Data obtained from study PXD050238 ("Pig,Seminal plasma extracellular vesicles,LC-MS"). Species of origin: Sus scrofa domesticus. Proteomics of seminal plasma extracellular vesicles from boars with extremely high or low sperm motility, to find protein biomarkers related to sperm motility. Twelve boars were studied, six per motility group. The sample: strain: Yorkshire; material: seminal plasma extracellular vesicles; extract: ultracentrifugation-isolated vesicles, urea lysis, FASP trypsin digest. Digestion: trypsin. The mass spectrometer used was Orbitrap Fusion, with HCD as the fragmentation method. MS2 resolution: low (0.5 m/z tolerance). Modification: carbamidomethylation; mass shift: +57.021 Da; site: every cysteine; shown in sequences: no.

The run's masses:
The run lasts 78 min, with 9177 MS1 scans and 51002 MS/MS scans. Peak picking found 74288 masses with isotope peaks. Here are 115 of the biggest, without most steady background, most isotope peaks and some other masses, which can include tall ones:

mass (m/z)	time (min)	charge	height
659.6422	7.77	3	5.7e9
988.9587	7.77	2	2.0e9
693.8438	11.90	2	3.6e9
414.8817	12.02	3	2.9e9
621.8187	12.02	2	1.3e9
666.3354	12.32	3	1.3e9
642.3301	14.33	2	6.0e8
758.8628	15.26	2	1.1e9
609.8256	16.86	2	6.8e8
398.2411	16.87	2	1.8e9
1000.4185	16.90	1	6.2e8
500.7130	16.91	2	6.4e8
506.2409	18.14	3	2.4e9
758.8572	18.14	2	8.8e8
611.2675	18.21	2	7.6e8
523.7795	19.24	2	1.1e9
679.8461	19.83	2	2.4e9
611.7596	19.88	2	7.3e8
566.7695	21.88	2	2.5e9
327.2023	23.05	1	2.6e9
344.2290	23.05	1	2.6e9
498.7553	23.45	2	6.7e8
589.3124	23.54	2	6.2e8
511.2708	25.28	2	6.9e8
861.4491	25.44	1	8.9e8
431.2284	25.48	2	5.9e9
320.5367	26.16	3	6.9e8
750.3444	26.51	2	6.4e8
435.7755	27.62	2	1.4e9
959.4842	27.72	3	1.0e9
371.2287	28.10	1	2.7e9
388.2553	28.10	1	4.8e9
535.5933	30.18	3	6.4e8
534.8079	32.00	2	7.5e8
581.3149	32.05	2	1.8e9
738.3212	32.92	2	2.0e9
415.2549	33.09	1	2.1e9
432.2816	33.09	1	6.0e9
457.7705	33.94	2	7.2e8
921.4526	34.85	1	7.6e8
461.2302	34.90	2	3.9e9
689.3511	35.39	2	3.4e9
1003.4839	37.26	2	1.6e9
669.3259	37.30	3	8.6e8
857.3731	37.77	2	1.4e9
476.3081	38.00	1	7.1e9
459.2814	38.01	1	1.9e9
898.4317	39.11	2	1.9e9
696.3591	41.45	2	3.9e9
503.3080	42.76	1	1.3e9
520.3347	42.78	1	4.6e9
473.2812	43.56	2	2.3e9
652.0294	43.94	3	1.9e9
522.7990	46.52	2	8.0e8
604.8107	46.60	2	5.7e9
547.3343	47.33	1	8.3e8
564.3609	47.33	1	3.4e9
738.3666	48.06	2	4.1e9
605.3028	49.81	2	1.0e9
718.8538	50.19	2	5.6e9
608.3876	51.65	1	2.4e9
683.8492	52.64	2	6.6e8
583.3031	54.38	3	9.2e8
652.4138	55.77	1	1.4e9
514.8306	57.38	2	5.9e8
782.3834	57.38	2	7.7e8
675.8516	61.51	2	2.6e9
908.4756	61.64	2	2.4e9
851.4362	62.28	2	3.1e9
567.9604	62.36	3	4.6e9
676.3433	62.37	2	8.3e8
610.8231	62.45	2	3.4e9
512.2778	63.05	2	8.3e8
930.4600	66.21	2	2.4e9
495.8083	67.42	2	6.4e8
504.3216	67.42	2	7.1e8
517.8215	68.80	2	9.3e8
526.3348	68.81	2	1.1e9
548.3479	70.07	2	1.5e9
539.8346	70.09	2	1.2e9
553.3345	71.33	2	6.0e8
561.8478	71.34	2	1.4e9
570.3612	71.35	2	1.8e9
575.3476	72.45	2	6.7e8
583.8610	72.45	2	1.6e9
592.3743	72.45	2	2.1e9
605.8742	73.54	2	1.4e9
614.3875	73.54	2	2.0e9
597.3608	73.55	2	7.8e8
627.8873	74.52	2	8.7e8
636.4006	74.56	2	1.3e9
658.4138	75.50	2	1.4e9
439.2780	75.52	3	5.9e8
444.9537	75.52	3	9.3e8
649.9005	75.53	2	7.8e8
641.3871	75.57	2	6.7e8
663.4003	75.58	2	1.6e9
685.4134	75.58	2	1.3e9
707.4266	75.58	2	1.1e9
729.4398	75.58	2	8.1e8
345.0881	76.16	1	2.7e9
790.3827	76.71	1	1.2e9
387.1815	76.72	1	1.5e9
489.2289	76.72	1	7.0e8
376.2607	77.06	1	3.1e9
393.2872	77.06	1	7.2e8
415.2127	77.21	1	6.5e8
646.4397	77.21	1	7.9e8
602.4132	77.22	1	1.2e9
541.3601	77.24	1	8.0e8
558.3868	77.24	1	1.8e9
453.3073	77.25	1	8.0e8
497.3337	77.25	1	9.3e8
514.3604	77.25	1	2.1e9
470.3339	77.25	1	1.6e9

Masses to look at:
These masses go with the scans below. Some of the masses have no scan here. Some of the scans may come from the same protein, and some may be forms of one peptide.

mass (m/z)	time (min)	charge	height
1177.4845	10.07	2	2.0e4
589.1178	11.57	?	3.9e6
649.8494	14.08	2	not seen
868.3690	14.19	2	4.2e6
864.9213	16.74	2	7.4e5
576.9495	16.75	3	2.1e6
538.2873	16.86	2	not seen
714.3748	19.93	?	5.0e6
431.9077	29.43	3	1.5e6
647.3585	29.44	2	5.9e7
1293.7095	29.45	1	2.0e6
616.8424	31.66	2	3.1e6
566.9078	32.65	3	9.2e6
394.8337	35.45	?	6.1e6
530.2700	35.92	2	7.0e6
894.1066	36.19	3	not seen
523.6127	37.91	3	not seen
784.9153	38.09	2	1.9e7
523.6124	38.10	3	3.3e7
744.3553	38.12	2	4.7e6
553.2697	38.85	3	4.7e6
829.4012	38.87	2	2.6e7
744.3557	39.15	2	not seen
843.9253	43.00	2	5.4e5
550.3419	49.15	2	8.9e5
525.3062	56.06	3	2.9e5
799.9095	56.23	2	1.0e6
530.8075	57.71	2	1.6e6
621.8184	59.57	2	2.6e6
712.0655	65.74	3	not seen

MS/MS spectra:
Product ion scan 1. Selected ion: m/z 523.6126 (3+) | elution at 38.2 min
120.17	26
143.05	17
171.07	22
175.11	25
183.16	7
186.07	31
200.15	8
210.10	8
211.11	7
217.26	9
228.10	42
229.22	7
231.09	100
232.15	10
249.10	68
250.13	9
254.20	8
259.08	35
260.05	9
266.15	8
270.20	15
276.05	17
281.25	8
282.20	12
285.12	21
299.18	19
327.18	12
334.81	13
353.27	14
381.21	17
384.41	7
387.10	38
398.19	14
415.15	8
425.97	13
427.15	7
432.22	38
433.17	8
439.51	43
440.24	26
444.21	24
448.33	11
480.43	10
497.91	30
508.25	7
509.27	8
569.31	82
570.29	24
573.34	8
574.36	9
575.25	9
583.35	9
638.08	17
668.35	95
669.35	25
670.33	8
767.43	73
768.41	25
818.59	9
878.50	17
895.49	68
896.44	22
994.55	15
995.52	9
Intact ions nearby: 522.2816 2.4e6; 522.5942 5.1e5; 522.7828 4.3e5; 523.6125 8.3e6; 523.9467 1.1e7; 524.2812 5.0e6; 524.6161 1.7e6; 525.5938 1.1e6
What it could be:
#1 EFQGLVQVVHQER - very high
Matched peaks:
mz,ion
120.17,Imm-F
175.11,y1
249.10,a2
259.08,b2-H2O
285.12,y4(2+)
334.81,y5(2+)
384.41,y6(2+)
387.10,b3-H2O
415.15,y3-NH3
432.22,y3
433.17,y3 iso1
444.21,b4-H2O
448.33,y7(2+)
497.91,y8(2+)
569.31,y4
570.29,y4 iso1
668.35,y5
669.35,y5 iso1
767.43,y6
768.41,y6 iso1
878.50,y7-NH3
895.49,y7
896.44,y7 iso1
994.55,y8
995.52,y8 iso1

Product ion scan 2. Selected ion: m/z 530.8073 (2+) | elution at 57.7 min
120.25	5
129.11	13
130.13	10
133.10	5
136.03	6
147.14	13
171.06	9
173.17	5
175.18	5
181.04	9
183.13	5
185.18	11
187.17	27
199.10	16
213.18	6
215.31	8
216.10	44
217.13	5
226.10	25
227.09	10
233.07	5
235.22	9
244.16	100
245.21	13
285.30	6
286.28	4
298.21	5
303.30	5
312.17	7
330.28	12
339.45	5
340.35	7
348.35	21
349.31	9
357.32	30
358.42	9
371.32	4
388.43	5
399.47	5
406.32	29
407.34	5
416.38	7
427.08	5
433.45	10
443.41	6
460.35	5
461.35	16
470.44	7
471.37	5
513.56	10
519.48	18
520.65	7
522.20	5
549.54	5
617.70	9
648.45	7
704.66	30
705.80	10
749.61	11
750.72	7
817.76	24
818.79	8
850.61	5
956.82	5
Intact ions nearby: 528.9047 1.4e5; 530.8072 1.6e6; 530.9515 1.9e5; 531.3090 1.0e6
What it could be:
#1 NELSFILPK - very high
Matched peaks:
mz,ion
120.25,Imm-F
129.11,y1-H2O
147.14,y1
216.10,a2
226.10,b2-H2O or y2-H2O
244.16,b2 or y2
357.32,b3 or y3
416.38,a4
470.44,y4
617.70,y5
704.66,y6
705.80,y6 iso1
817.76,y7 or b7

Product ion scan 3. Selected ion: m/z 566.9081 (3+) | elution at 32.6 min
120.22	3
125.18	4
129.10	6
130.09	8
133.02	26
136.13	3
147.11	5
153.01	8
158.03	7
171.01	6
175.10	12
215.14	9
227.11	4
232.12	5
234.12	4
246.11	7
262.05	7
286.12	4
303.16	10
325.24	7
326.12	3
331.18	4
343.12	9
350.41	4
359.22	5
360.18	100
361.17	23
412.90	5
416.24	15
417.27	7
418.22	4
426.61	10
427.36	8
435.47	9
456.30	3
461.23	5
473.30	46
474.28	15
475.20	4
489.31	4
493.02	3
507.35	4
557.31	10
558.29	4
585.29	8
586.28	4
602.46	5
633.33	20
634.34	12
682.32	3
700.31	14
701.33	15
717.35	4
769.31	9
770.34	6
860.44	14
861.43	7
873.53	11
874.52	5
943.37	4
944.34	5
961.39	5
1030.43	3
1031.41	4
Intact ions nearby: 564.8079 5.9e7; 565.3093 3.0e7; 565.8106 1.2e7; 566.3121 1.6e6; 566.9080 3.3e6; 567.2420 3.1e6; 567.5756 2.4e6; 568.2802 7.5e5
What it could be: not identified

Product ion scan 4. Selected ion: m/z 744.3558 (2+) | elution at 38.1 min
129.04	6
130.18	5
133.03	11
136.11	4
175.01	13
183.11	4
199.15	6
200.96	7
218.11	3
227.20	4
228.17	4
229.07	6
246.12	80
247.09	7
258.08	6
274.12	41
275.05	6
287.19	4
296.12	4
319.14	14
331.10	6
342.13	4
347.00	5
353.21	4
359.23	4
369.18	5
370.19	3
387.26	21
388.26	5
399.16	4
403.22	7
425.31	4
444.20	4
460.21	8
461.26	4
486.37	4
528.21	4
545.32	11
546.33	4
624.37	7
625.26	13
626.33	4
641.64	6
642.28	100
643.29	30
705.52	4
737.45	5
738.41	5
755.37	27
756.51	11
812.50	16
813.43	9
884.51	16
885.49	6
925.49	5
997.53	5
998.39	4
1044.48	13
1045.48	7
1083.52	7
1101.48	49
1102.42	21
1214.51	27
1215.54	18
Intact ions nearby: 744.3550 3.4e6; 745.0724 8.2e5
What it could be:
#1 CLLGCELPPEGSR - very high
Matched peaks:
mz,ion
133.03,a1
175.01,y1
246.12,a2
274.12,b2
319.14,y3
359.23,a3
369.18,b3-H2O
387.26,b3
388.26,b3 iso1
444.20,b4
528.21,y5-NH3
545.32,y5
546.33,y5 iso1
624.37,y6-H2O
625.26,y6-NH3
626.33,y6-NH3 iso1
642.28,y6
643.29,y6 iso1
737.45,y7-H2O
738.41,y7-NH3
755.37,y7
756.51,y7 iso1
884.51,y8
885.49,y8 iso1
925.49,b8-H2O
1044.48,y9
1045.48,y9 iso1
1083.52,y10-H2O
1101.48,y10
1102.42,y10 iso1
1214.51,y11
1215.54,y11 iso1

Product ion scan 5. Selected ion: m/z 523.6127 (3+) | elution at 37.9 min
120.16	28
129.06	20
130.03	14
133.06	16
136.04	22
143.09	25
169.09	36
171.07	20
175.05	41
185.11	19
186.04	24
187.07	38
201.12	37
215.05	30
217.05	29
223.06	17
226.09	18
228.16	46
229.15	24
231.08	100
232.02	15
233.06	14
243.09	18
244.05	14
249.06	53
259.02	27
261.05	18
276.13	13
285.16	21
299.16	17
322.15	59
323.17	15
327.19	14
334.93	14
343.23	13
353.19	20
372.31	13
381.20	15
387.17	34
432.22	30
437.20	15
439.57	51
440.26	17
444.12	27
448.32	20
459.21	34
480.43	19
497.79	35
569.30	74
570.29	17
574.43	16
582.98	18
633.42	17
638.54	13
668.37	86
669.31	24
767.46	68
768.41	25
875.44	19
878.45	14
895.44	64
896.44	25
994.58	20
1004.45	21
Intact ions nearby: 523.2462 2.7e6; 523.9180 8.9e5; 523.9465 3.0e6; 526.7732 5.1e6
The same precursor as scan 1 and at about the same time. Recurring here: that scan's y4(2+), y5, y5(2+), y6, y7, y7(2+), y8 and y8(2+).
What it could be:
#1 EFQGLVQVVHQER - very high
Matched peaks:
mz,ion
120.16,Imm-F
175.05,y1
249.06,a2
285.16,y4(2+)
334.93,y5(2+)
387.17,b3-H2O
432.22,y3
448.32,y7(2+)
497.79,y8(2+)
569.30,y4
570.29,y4 iso1
582.98,y10(2+)
633.42,b11(2+)
668.37,y5
669.31,y5 iso1
767.46,y6
768.41,y6 iso1
878.45,y7-NH3
895.44,y7
896.44,y7 iso1
994.58,y8

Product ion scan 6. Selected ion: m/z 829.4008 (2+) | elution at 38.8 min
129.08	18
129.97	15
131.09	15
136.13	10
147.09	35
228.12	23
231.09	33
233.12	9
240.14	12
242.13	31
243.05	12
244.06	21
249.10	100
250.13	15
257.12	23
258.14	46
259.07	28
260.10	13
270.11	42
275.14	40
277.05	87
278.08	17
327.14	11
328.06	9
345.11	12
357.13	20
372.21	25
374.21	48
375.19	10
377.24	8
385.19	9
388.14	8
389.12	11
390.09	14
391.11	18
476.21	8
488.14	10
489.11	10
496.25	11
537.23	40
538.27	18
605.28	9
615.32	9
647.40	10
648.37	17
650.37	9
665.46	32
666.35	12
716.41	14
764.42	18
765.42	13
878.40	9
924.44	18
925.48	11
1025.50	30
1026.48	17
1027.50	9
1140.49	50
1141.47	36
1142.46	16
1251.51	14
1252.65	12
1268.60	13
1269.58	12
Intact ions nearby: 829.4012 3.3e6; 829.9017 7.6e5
What it could be:
#1 EFLQDTCVQYVQK - very high
Matched peaks:
mz,ion
129.08,y1-H2O
136.13,Imm-Y
147.09,y1
249.10,a2
257.12,y2-H2O
258.14,y2-NH3
275.14,y2
277.05,b2
372.21,b3-H2O
374.21,y3
375.19,y3 iso1
390.09,b3
537.23,y4
538.27,y4 iso1
605.28,a5
615.32,b5-H2O
647.40,y5-H2O
665.46,y5
666.35,y5 iso1
764.42,y6
924.44,y7
925.48,y7 iso1
1025.50,y8
1026.48,y8 iso1
1140.49,y9
1141.47,y9 iso1
1251.51,y10-NH3
1252.65,y10-NH3 iso1
1268.60,y10
1269.58,y10 iso1

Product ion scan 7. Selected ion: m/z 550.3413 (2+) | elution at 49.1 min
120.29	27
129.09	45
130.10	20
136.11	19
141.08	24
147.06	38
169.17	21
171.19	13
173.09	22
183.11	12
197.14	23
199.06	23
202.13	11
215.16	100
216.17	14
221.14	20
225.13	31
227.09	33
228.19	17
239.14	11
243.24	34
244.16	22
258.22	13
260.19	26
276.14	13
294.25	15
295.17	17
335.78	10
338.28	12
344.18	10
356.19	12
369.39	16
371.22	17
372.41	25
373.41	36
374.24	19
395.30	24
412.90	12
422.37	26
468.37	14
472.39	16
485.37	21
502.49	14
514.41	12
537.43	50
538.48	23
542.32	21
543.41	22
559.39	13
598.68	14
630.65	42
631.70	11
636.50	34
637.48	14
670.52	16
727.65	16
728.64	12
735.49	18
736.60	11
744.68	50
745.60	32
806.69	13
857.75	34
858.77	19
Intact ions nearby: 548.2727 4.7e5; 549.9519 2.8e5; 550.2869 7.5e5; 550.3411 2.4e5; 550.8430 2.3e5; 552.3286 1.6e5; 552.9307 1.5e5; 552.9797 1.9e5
What it could be:
#1 ELLNSAVLIK - very high
Matched peaks:
mz,ion
129.09,y1-H2O
147.06,y1
215.16,a2
225.13,b2-H2O
243.24,b2
260.19,y2
338.28,b3-H2O
356.19,b3
373.41,y3
472.39,y4
543.41,y5
630.65,y6
631.70,y6 iso1
727.65,b7
744.68,y7
745.60,y7 iso1
857.75,y8
858.77,y8 iso1

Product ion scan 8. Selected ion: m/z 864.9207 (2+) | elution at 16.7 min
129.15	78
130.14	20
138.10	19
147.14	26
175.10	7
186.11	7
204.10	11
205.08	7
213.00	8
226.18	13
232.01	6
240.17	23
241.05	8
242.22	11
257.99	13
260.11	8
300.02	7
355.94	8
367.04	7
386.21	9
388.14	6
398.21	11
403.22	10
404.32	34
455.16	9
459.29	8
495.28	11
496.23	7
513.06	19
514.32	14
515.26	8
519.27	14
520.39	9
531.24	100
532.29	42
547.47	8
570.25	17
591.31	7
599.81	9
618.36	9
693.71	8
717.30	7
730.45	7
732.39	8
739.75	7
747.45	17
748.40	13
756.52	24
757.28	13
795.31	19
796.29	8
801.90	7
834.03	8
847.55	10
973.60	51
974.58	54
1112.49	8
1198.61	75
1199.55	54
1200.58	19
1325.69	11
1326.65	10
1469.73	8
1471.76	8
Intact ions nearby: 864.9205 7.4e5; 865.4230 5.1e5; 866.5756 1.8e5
What it could be:
#1 KEASDPQPEEVDGSLK - very high
Matched peaks:
mz,ion
129.15,y1-H2O
147.14,y1
240.17,b2-H2O
242.22,y2-H2O
260.11,y2
386.21,y4-H2O
388.14,a4
398.21,b4-H2O
404.32,y4
514.32,b5-NH3
519.27,y5
531.24,b5
532.29,b5 iso1
599.81,y11(2+)
618.36,y6
730.45,y7-NH3
747.45,y7
756.52,b7
973.60,y9
1198.61,y11
1199.55,y11 iso1
1325.69,b12
1326.65,b12 iso1
1469.73,b14
1471.76,y14

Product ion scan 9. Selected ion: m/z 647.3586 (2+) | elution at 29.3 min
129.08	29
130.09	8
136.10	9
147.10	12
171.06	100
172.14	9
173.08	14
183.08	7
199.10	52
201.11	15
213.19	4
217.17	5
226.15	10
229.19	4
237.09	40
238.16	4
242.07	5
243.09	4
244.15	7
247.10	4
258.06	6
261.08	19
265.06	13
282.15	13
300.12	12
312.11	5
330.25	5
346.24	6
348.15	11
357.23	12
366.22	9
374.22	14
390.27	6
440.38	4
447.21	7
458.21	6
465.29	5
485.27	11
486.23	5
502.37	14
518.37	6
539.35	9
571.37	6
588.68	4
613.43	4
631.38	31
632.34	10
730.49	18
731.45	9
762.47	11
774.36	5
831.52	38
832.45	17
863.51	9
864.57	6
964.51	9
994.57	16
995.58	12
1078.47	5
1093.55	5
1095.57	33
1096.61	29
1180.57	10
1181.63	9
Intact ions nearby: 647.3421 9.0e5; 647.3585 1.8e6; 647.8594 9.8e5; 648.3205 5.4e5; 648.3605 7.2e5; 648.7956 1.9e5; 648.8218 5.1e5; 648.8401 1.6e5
What it could be:
#1 VVTYTVEQLNK - very high
Matched peaks:
mz,ion
129.08,y1-H2O
136.10,Imm-Y
147.10,y1
171.06,a2
199.10,b2
244.15,y2-NH3
261.08,y2
282.15,b3-H2O
300.12,b3
357.23,y3-NH3
374.22,y3
485.27,y4-NH3
502.37,y4
539.35,y9-H2O(2+)
613.43,y5-H2O
631.38,y5
632.34,y5 iso1
730.49,y6
731.45,y6 iso1
774.36,b7-H2O
831.52,y7
832.45,y7 iso1
994.57,y8
995.58,y8 iso1
1078.47,y9-NH3
1095.57,y9
1096.61,y9 iso1

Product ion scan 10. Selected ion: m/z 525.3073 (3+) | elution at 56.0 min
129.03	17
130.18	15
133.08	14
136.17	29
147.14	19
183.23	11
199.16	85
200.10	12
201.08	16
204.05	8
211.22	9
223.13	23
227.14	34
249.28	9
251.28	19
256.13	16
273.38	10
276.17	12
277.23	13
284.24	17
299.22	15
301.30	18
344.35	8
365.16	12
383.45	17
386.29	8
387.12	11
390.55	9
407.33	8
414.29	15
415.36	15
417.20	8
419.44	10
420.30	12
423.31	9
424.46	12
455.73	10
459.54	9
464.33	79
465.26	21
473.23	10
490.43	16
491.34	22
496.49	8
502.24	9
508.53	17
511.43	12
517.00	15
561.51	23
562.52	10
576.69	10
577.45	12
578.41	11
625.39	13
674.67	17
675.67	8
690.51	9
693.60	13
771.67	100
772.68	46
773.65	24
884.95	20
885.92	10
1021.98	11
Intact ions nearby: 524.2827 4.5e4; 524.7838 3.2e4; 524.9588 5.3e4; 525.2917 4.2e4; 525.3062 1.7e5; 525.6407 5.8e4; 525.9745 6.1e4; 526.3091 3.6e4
What it could be:
#1 IIYYHIPIATLEK - very high
Matched peaks:
mz,ion
136.17,Imm-Y
147.14,y1
199.16,a2
227.14,b2
276.17,y2
386.29,y7(2+)
390.55,b3
490.43,y4
511.43,y9(2+)
561.51,y5
562.52,y5 iso1
674.67,y11(2+) or y6
690.51,b5
771.67,y7
772.68,y7 iso1

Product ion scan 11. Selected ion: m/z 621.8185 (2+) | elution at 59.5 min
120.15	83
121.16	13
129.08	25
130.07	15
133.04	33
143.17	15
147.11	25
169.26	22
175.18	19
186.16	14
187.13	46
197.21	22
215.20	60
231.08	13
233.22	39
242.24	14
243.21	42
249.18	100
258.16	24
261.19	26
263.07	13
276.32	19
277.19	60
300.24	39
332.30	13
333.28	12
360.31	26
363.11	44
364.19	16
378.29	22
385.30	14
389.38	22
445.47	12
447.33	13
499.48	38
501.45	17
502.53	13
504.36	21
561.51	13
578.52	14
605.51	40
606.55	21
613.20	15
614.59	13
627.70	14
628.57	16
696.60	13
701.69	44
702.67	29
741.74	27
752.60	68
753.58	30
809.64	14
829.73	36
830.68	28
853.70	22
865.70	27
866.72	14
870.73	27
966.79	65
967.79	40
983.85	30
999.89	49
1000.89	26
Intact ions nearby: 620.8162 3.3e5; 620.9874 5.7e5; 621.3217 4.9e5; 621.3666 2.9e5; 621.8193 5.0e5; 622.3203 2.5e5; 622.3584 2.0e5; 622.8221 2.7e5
What it could be:
#1 FETLFTDLEK - very high
Matched peaks:
mz,ion
147.11,y1
249.18,a2
276.32,y2
277.19,b2
360.31,b3-H2O
378.29,b3
389.38,y3
504.36,y4
605.51,y5
613.20,precursor-H2O(2+)
752.60,y6
753.58,y6 iso1
865.70,y7
866.72,y7 iso1
966.79,y8
967.79,y8 iso1

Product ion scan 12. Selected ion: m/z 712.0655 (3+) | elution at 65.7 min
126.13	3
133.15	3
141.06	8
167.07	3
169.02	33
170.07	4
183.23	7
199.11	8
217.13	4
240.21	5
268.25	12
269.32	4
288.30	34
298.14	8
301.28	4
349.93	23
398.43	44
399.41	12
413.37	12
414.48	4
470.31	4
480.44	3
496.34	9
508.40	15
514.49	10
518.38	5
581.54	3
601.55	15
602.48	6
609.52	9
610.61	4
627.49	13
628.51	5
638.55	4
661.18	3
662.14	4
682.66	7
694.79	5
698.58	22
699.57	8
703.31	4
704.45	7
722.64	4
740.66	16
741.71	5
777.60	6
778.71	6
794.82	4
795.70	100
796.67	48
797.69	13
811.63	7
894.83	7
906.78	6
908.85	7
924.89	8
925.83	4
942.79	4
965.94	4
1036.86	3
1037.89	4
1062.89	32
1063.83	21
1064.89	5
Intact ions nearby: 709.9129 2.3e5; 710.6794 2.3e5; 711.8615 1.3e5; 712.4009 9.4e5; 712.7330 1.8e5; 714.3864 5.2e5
What it could be: no peptide assigned

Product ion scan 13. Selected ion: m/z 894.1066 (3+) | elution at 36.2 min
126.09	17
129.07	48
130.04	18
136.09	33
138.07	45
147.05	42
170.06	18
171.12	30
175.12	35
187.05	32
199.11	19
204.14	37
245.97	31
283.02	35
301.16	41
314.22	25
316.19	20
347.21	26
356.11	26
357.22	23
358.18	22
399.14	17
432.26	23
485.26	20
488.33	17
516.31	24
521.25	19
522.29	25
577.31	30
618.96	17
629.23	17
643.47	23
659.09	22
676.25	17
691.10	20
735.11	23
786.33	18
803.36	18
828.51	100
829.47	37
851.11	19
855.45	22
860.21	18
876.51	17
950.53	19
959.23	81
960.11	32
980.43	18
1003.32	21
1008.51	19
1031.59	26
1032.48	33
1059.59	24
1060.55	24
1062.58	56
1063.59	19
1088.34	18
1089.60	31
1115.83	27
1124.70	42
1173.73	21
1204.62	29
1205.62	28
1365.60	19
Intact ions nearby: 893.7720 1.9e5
What it could be:
#1 VSNMEDSPTDIQATQPHPPSTVSIK via the M+1 peak - high
Matched peaks:
mz,ion
129.07,y1-H2O
147.05,y1
187.05,b2
301.16,b3
347.21,y3
432.26,b4
676.25,b6
828.51,y8
829.47,y8 iso1
851.11,y16-H2O(2+)
860.21,y16(2+) or b8
959.23,y18(2+)
1062.58,y10
1063.59,y10 iso1
1124.70,y21(2+)

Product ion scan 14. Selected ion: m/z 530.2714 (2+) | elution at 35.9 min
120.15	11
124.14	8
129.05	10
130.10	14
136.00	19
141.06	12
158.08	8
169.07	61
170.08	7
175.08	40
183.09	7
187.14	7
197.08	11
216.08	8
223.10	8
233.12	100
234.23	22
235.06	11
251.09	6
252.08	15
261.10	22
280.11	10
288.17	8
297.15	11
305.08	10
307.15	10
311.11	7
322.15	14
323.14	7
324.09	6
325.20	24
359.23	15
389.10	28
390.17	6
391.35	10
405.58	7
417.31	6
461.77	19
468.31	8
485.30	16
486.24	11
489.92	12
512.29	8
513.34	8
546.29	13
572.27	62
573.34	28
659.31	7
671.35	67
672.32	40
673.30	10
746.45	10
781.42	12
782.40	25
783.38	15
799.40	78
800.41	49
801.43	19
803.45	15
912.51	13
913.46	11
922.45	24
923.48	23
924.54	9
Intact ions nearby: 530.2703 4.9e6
What it could be:
#1 M(ox)LQVSYFR - very high
Matched peaks:
mz,ion
120.15,Imm-F
136.00,Imm-Y
158.08,y1-NH3
175.08,y1
233.12,a2
261.10,b2
322.15,y2
389.10,b3
390.17,b3 iso1
468.31,y3-NH3
485.30,y3
572.27,y4
573.34,y4 iso1
671.35,y5
781.42,y6-H2O
782.40,y6-NH3
783.38,y6-NH3 iso1
799.40,y6
800.41,y6 iso1
912.51,y7

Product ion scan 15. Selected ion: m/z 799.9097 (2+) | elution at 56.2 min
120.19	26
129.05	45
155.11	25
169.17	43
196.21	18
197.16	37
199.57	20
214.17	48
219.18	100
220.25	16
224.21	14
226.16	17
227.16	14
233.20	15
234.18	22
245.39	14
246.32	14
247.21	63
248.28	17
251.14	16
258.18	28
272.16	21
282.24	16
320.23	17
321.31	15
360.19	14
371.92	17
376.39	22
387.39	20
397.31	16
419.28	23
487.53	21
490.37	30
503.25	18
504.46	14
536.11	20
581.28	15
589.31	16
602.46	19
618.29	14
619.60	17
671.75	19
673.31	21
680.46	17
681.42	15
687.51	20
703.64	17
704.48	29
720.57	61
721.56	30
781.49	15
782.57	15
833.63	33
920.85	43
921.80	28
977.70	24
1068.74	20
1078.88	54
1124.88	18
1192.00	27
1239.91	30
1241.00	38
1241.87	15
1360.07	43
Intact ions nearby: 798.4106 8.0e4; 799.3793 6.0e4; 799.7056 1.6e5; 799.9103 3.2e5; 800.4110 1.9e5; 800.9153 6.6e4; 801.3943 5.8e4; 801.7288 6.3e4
What it could be:
#1 VFIDGFSITENTQK - very high
Matched peaks:
mz,ion
120.19,Imm-F
219.18,a2
247.21,b2
360.19,b3
376.39,y3
490.37,y4
602.46,y5-NH3
619.60,y5
720.57,y6
721.56,y6 iso1
833.63,y7
920.85,y8
921.80,y8 iso1
1124.88,y10
1239.91,y11

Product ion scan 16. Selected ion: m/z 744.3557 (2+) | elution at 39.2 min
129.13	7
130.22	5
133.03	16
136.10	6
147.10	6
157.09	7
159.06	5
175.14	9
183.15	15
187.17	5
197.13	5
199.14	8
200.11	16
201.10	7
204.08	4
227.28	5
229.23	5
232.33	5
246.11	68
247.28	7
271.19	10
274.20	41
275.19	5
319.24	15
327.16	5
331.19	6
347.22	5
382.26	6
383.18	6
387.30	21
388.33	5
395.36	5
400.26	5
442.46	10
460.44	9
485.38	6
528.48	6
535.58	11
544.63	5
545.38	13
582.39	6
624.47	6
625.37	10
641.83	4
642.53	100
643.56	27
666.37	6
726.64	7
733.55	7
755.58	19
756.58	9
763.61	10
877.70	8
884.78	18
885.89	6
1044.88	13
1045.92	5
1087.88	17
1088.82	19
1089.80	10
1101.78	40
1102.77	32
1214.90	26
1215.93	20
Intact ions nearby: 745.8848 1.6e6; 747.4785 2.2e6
Same precursor as scan 4. Shared peaks include scan 4's y3, y5, y6, y7, y8, y9, y10 and y11.
What it could be:
#1 CLLGCELPPEGSR - very high
Matched peaks:
mz,ion
133.03,a1
175.14,y1
246.11,a2
274.20,b2
319.24,y3
387.30,b3
388.33,b3 iso1
528.48,y5-NH3
545.38,y5
624.47,y6-H2O
625.37,y6-NH3
642.53,y6
643.56,y6 iso1
733.55,b6
755.58,y7
756.58,y7 iso1
884.78,y8
885.89,y8 iso1
1044.88,y9
1045.92,y9 iso1
1101.78,y10
1102.77,y10 iso1
1214.90,y11
1215.93,y11 iso1

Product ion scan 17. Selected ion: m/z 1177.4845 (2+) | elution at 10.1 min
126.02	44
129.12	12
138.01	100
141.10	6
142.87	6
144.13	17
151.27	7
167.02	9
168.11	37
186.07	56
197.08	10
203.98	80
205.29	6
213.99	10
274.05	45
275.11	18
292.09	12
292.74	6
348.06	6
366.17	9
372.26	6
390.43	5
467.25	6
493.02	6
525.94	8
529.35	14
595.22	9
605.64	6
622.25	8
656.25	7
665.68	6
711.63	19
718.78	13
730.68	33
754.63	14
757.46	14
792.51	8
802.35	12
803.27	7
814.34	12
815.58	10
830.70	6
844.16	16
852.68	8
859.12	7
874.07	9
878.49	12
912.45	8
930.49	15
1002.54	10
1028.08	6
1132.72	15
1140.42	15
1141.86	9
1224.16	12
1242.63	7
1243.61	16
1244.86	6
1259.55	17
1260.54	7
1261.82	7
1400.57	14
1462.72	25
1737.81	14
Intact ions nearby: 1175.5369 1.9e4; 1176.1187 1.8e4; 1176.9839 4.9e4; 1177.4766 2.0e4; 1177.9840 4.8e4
What it could be: no peptide assigned

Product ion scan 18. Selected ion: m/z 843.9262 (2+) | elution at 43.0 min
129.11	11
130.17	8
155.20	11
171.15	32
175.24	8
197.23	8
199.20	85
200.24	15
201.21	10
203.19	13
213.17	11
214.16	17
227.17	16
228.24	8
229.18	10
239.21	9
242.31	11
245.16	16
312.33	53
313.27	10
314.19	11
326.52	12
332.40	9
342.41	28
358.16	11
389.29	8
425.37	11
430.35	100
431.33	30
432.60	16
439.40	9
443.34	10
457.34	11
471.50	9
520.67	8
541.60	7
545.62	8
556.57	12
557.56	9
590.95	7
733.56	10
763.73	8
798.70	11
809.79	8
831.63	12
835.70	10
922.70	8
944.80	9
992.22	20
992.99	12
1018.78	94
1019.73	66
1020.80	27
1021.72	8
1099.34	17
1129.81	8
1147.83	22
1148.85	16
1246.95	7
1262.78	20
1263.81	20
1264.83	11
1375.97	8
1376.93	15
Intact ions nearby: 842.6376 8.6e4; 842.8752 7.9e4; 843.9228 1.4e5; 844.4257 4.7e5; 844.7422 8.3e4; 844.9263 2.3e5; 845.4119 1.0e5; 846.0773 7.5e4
What it could be:
#1 VVILDEPTSGMDPASR - very high
Matched peaks:
mz,ion
171.15,a2
175.24,y1
199.20,b2
312.33,b3
425.37,b4
430.35,y4
431.33,y4 iso1
545.62,y5
733.56,y7
1018.78,y10
1019.73,y10 iso1
1147.83,y11
1148.85,y11 iso1
1262.78,y12
1263.81,y12 iso1
1375.97,y13

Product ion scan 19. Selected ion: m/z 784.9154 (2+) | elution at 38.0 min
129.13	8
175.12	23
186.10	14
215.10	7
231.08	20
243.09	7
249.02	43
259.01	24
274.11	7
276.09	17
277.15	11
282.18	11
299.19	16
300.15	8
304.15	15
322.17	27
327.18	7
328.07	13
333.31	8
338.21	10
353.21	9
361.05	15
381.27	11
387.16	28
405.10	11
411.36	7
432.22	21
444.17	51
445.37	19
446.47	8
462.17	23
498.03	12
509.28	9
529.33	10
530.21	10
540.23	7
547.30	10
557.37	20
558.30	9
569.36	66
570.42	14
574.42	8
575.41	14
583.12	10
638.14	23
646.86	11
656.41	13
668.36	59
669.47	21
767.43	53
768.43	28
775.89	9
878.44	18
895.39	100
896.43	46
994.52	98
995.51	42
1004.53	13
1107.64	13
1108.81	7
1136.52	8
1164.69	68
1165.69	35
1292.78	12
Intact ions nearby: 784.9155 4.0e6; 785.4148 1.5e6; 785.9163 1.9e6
Same neutral mass as scan 5, in a different charge state and at about the same time. Recurring here: scan 5's y3, y4, y5, y6, y7, y8, y8(2+) and y10(2+).
What it could be:
#1 EFQGLVQVVHQER - very high
Matched peaks:
mz,ion
175.12,y1
249.02,a2
259.01,b2-H2O
277.15,b2
304.15,y2
387.16,b3-H2O
405.10,b3
432.22,y3
444.17,b4-H2O
462.17,b4
498.03,y8(2+)
547.30,a5
557.37,b5-H2O
569.36,y4
570.42,y4 iso1
575.41,b5
583.12,y10(2+)
646.86,y11(2+)
656.41,b6-H2O
668.36,y5
669.47,y5 iso1
767.43,y6
768.43,y6 iso1
775.89,precursor-H2O(2+)
878.44,y7-NH3
895.39,y7
896.43,y7 iso1
994.52,y8
995.51,y8 iso1
1107.64,y9
1108.81,y9 iso1
1164.69,y10
1165.69,y10 iso1
1292.78,y11

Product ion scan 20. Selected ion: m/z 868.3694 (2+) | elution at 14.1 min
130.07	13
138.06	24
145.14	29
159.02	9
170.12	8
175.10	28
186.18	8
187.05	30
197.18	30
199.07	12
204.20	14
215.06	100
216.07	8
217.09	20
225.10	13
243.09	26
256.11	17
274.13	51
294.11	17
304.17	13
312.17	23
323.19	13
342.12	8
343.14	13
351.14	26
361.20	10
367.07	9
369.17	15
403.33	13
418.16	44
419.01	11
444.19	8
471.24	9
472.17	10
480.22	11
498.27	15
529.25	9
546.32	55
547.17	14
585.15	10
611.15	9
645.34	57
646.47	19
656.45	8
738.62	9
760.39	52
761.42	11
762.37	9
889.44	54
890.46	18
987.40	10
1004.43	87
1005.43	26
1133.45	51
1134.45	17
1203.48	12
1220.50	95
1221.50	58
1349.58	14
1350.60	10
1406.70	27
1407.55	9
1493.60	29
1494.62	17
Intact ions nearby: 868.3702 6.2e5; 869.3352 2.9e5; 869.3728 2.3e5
What it could be:
#1 ELSGESEDEDVQNER - very high
Matched peaks:
mz,ion
175.10,y1
215.06,a2
225.10,b2-H2O
243.09,b2
304.17,y2
312.17,b3-H2O
369.17,b4-H2O
418.16,y3
419.01,y3 iso1
498.27,b5-H2O
529.25,y4-NH3
546.32,y4
547.17,y4 iso1
645.34,y5
646.47,y5 iso1
760.39,y6
761.42,y6 iso1
889.44,y7
890.46,y7 iso1
987.40,y8-NH3
1004.43,y8
1005.43,y8 iso1
1133.45,y9
1134.45,y9 iso1
1203.48,y10-NH3
1220.50,y10
1221.50,y10 iso1
1349.58,y11
1350.60,y11 iso1
1406.70,y12
1407.55,y12 iso1
1493.60,y13
1494.62,y13 iso1

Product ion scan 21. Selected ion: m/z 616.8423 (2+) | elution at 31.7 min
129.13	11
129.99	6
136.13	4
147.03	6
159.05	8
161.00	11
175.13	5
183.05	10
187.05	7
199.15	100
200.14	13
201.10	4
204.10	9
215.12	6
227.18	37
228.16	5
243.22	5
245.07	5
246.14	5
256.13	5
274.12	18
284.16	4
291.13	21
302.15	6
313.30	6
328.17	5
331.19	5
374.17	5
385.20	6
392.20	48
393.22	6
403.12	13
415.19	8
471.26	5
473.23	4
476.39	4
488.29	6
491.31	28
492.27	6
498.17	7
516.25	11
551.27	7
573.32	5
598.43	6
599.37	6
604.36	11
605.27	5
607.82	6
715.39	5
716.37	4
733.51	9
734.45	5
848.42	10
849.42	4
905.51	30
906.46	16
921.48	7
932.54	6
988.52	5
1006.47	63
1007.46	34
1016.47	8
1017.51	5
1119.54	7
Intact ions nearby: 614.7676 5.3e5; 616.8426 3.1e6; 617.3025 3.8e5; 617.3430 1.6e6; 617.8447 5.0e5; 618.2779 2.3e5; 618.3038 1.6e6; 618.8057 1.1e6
What it could be:
#1 LLTGDEIVTSGK - very high
Matched peaks:
mz,ion
129.13,y1-H2O
147.03,y1
187.05,y2-NH3
199.15,a2
204.10,y2
227.18,b2
274.12,y3-NH3
291.13,y3
328.17,b3
374.17,y4-H2O
385.20,b4
392.20,y4
393.22,y4 iso1
473.23,y5-H2O
491.31,y5
492.27,y5 iso1
604.36,y6
605.27,y6 iso1
607.82,precursor-H2O(2+)
715.39,y7-H2O
733.51,y7
734.45,y7 iso1
848.42,y8
849.42,y8 iso1
905.51,y9
906.46,y9 iso1
988.52,y10-H2O
1006.47,y10
1007.46,y10 iso1
1119.54,y11

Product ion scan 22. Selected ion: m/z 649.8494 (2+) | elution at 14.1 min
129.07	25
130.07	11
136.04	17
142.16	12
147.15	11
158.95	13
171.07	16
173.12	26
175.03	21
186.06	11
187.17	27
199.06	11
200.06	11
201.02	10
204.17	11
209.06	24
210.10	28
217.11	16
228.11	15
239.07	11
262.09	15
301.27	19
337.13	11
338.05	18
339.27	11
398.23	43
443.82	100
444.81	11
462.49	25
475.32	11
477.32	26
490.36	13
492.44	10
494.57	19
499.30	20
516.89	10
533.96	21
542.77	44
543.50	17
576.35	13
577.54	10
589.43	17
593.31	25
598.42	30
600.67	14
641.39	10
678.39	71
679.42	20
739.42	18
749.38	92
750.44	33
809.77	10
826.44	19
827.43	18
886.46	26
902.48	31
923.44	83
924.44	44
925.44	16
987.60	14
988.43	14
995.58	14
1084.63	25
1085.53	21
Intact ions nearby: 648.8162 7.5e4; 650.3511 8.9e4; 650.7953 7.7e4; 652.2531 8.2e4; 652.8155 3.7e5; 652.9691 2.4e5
What it could be:
#1 LTPTHAGSPVYR - very high
Matched peaks:
mz,ion
136.04,Imm-Y
175.03,y1
187.17,a2
338.05,y2
443.82,y8(2+)
542.77,y10(2+)
593.31,y11(2+) or a6
678.39,y6
679.42,y6 iso1
749.38,y7
750.44,y7 iso1
886.46,y8
987.60,y9
1084.63,y10
1085.53,y10 iso1

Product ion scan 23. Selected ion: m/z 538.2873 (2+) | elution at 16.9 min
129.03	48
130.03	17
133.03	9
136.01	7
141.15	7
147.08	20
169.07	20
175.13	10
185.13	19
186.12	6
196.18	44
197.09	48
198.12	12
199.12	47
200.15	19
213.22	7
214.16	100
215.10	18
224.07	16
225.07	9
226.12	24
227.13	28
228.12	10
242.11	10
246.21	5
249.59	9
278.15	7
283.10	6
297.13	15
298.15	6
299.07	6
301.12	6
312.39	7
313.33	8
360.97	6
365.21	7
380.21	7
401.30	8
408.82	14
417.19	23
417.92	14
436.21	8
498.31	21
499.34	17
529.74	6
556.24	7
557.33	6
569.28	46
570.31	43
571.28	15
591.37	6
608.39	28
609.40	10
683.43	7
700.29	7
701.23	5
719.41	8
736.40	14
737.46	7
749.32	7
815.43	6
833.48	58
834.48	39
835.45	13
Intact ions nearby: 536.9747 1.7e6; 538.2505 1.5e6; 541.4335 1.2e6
What it could be: unassigned

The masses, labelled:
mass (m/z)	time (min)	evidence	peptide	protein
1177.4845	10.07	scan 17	no label	-
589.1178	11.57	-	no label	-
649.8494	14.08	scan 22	LTPTHAGSPVYR	SNX33
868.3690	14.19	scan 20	ELSGESEDEDVQNER	ABC transporter domain-containing protein (A0A8D0ZZY7)
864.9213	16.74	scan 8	KEASDPQPEEVDGSLK	CAPZA1
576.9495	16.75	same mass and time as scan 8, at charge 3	KEASDPQPEEVDGSLK	CAPZA1
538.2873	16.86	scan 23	no label	-
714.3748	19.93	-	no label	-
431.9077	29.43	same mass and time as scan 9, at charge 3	VVTYTVEQLNK	Endothelial protein C receptor (A0A481AA16)
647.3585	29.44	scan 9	VVTYTVEQLNK	Endothelial protein C receptor (A0A481AA16)
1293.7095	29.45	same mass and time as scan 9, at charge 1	VVTYTVEQLNK	Endothelial protein C receptor (A0A481AA16)
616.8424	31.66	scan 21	LLTGDEIVTSGK	ABC transporter domain-containing protein (A0A8D0ZZY7)
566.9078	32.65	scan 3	no label	-
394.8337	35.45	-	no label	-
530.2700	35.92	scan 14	M(ox)LQVSYFR	Endothelial protein C receptor (A0A481AA16)
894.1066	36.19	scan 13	VSNMEDSPTDIQATQPHPPSTVSIK via the M+1 peak	ABC transporter domain-containing protein (A0A8D0ZZY7)
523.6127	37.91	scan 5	EFQGLVQVVHQER	Endothelial protein C receptor (A0A481AA16)
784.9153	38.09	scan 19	EFQGLVQVVHQER	Endothelial protein C receptor (A0A481AA16)
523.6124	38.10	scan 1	EFQGLVQVVHQER	Endothelial protein C receptor (A0A481AA16)
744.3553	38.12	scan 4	CLLGCELPPEGSR	Endothelial protein C receptor (A0A481AA16)
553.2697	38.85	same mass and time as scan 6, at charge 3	EFLQDTCVQYVQK	Endothelial protein C receptor (A0A481AA16)
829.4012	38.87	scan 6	EFLQDTCVQYVQK	Endothelial protein C receptor (A0A481AA16)
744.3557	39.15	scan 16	CLLGCELPPEGSR	Endothelial protein C receptor (A0A481AA16)
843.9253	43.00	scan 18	VVILDEPTSGMDPASR	ABC transporter domain-containing protein (A0A8D0ZZY7)
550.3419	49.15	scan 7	ELLNSAVLIK	ABC transporter domain-containing protein (A0A8D0ZZY7)
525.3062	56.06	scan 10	IIYYHIPIATLEK	ABC transporter domain-containing protein (A0A8D0ZZY7)
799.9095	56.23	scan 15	VFIDGFSITENTQK	ABC transporter domain-containing protein (A0A8D0ZZY7)
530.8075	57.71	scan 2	NELSFILPK	ABC transporter domain-containing protein (A0A8D0ZZY7)
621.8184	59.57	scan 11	FETLFTDLEK	ABC transporter domain-containing protein (A0A8D0ZZY7)
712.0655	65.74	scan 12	no label	-

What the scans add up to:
- Scans 1, 4, 5, 6, 9, 14, 16 and 19: 5 peptides of Endothelial protein C receptor (A0A481AA16). These scans cover residues 94-101, 156-168, 178-190, 224-234 and 244-256 of its 303 residues.
- Scans 2, 7, 10, 11, 13, 15, 18, 20 and 21: 9 peptides of ABC transporter domain-containing protein (A0A8D0ZZY7). These scans cover residues 673-688, 764-776, 780-788, 794-803, 827-851, 1319-1333, 1342-1351 and 1395-1420 of its 1670 residues.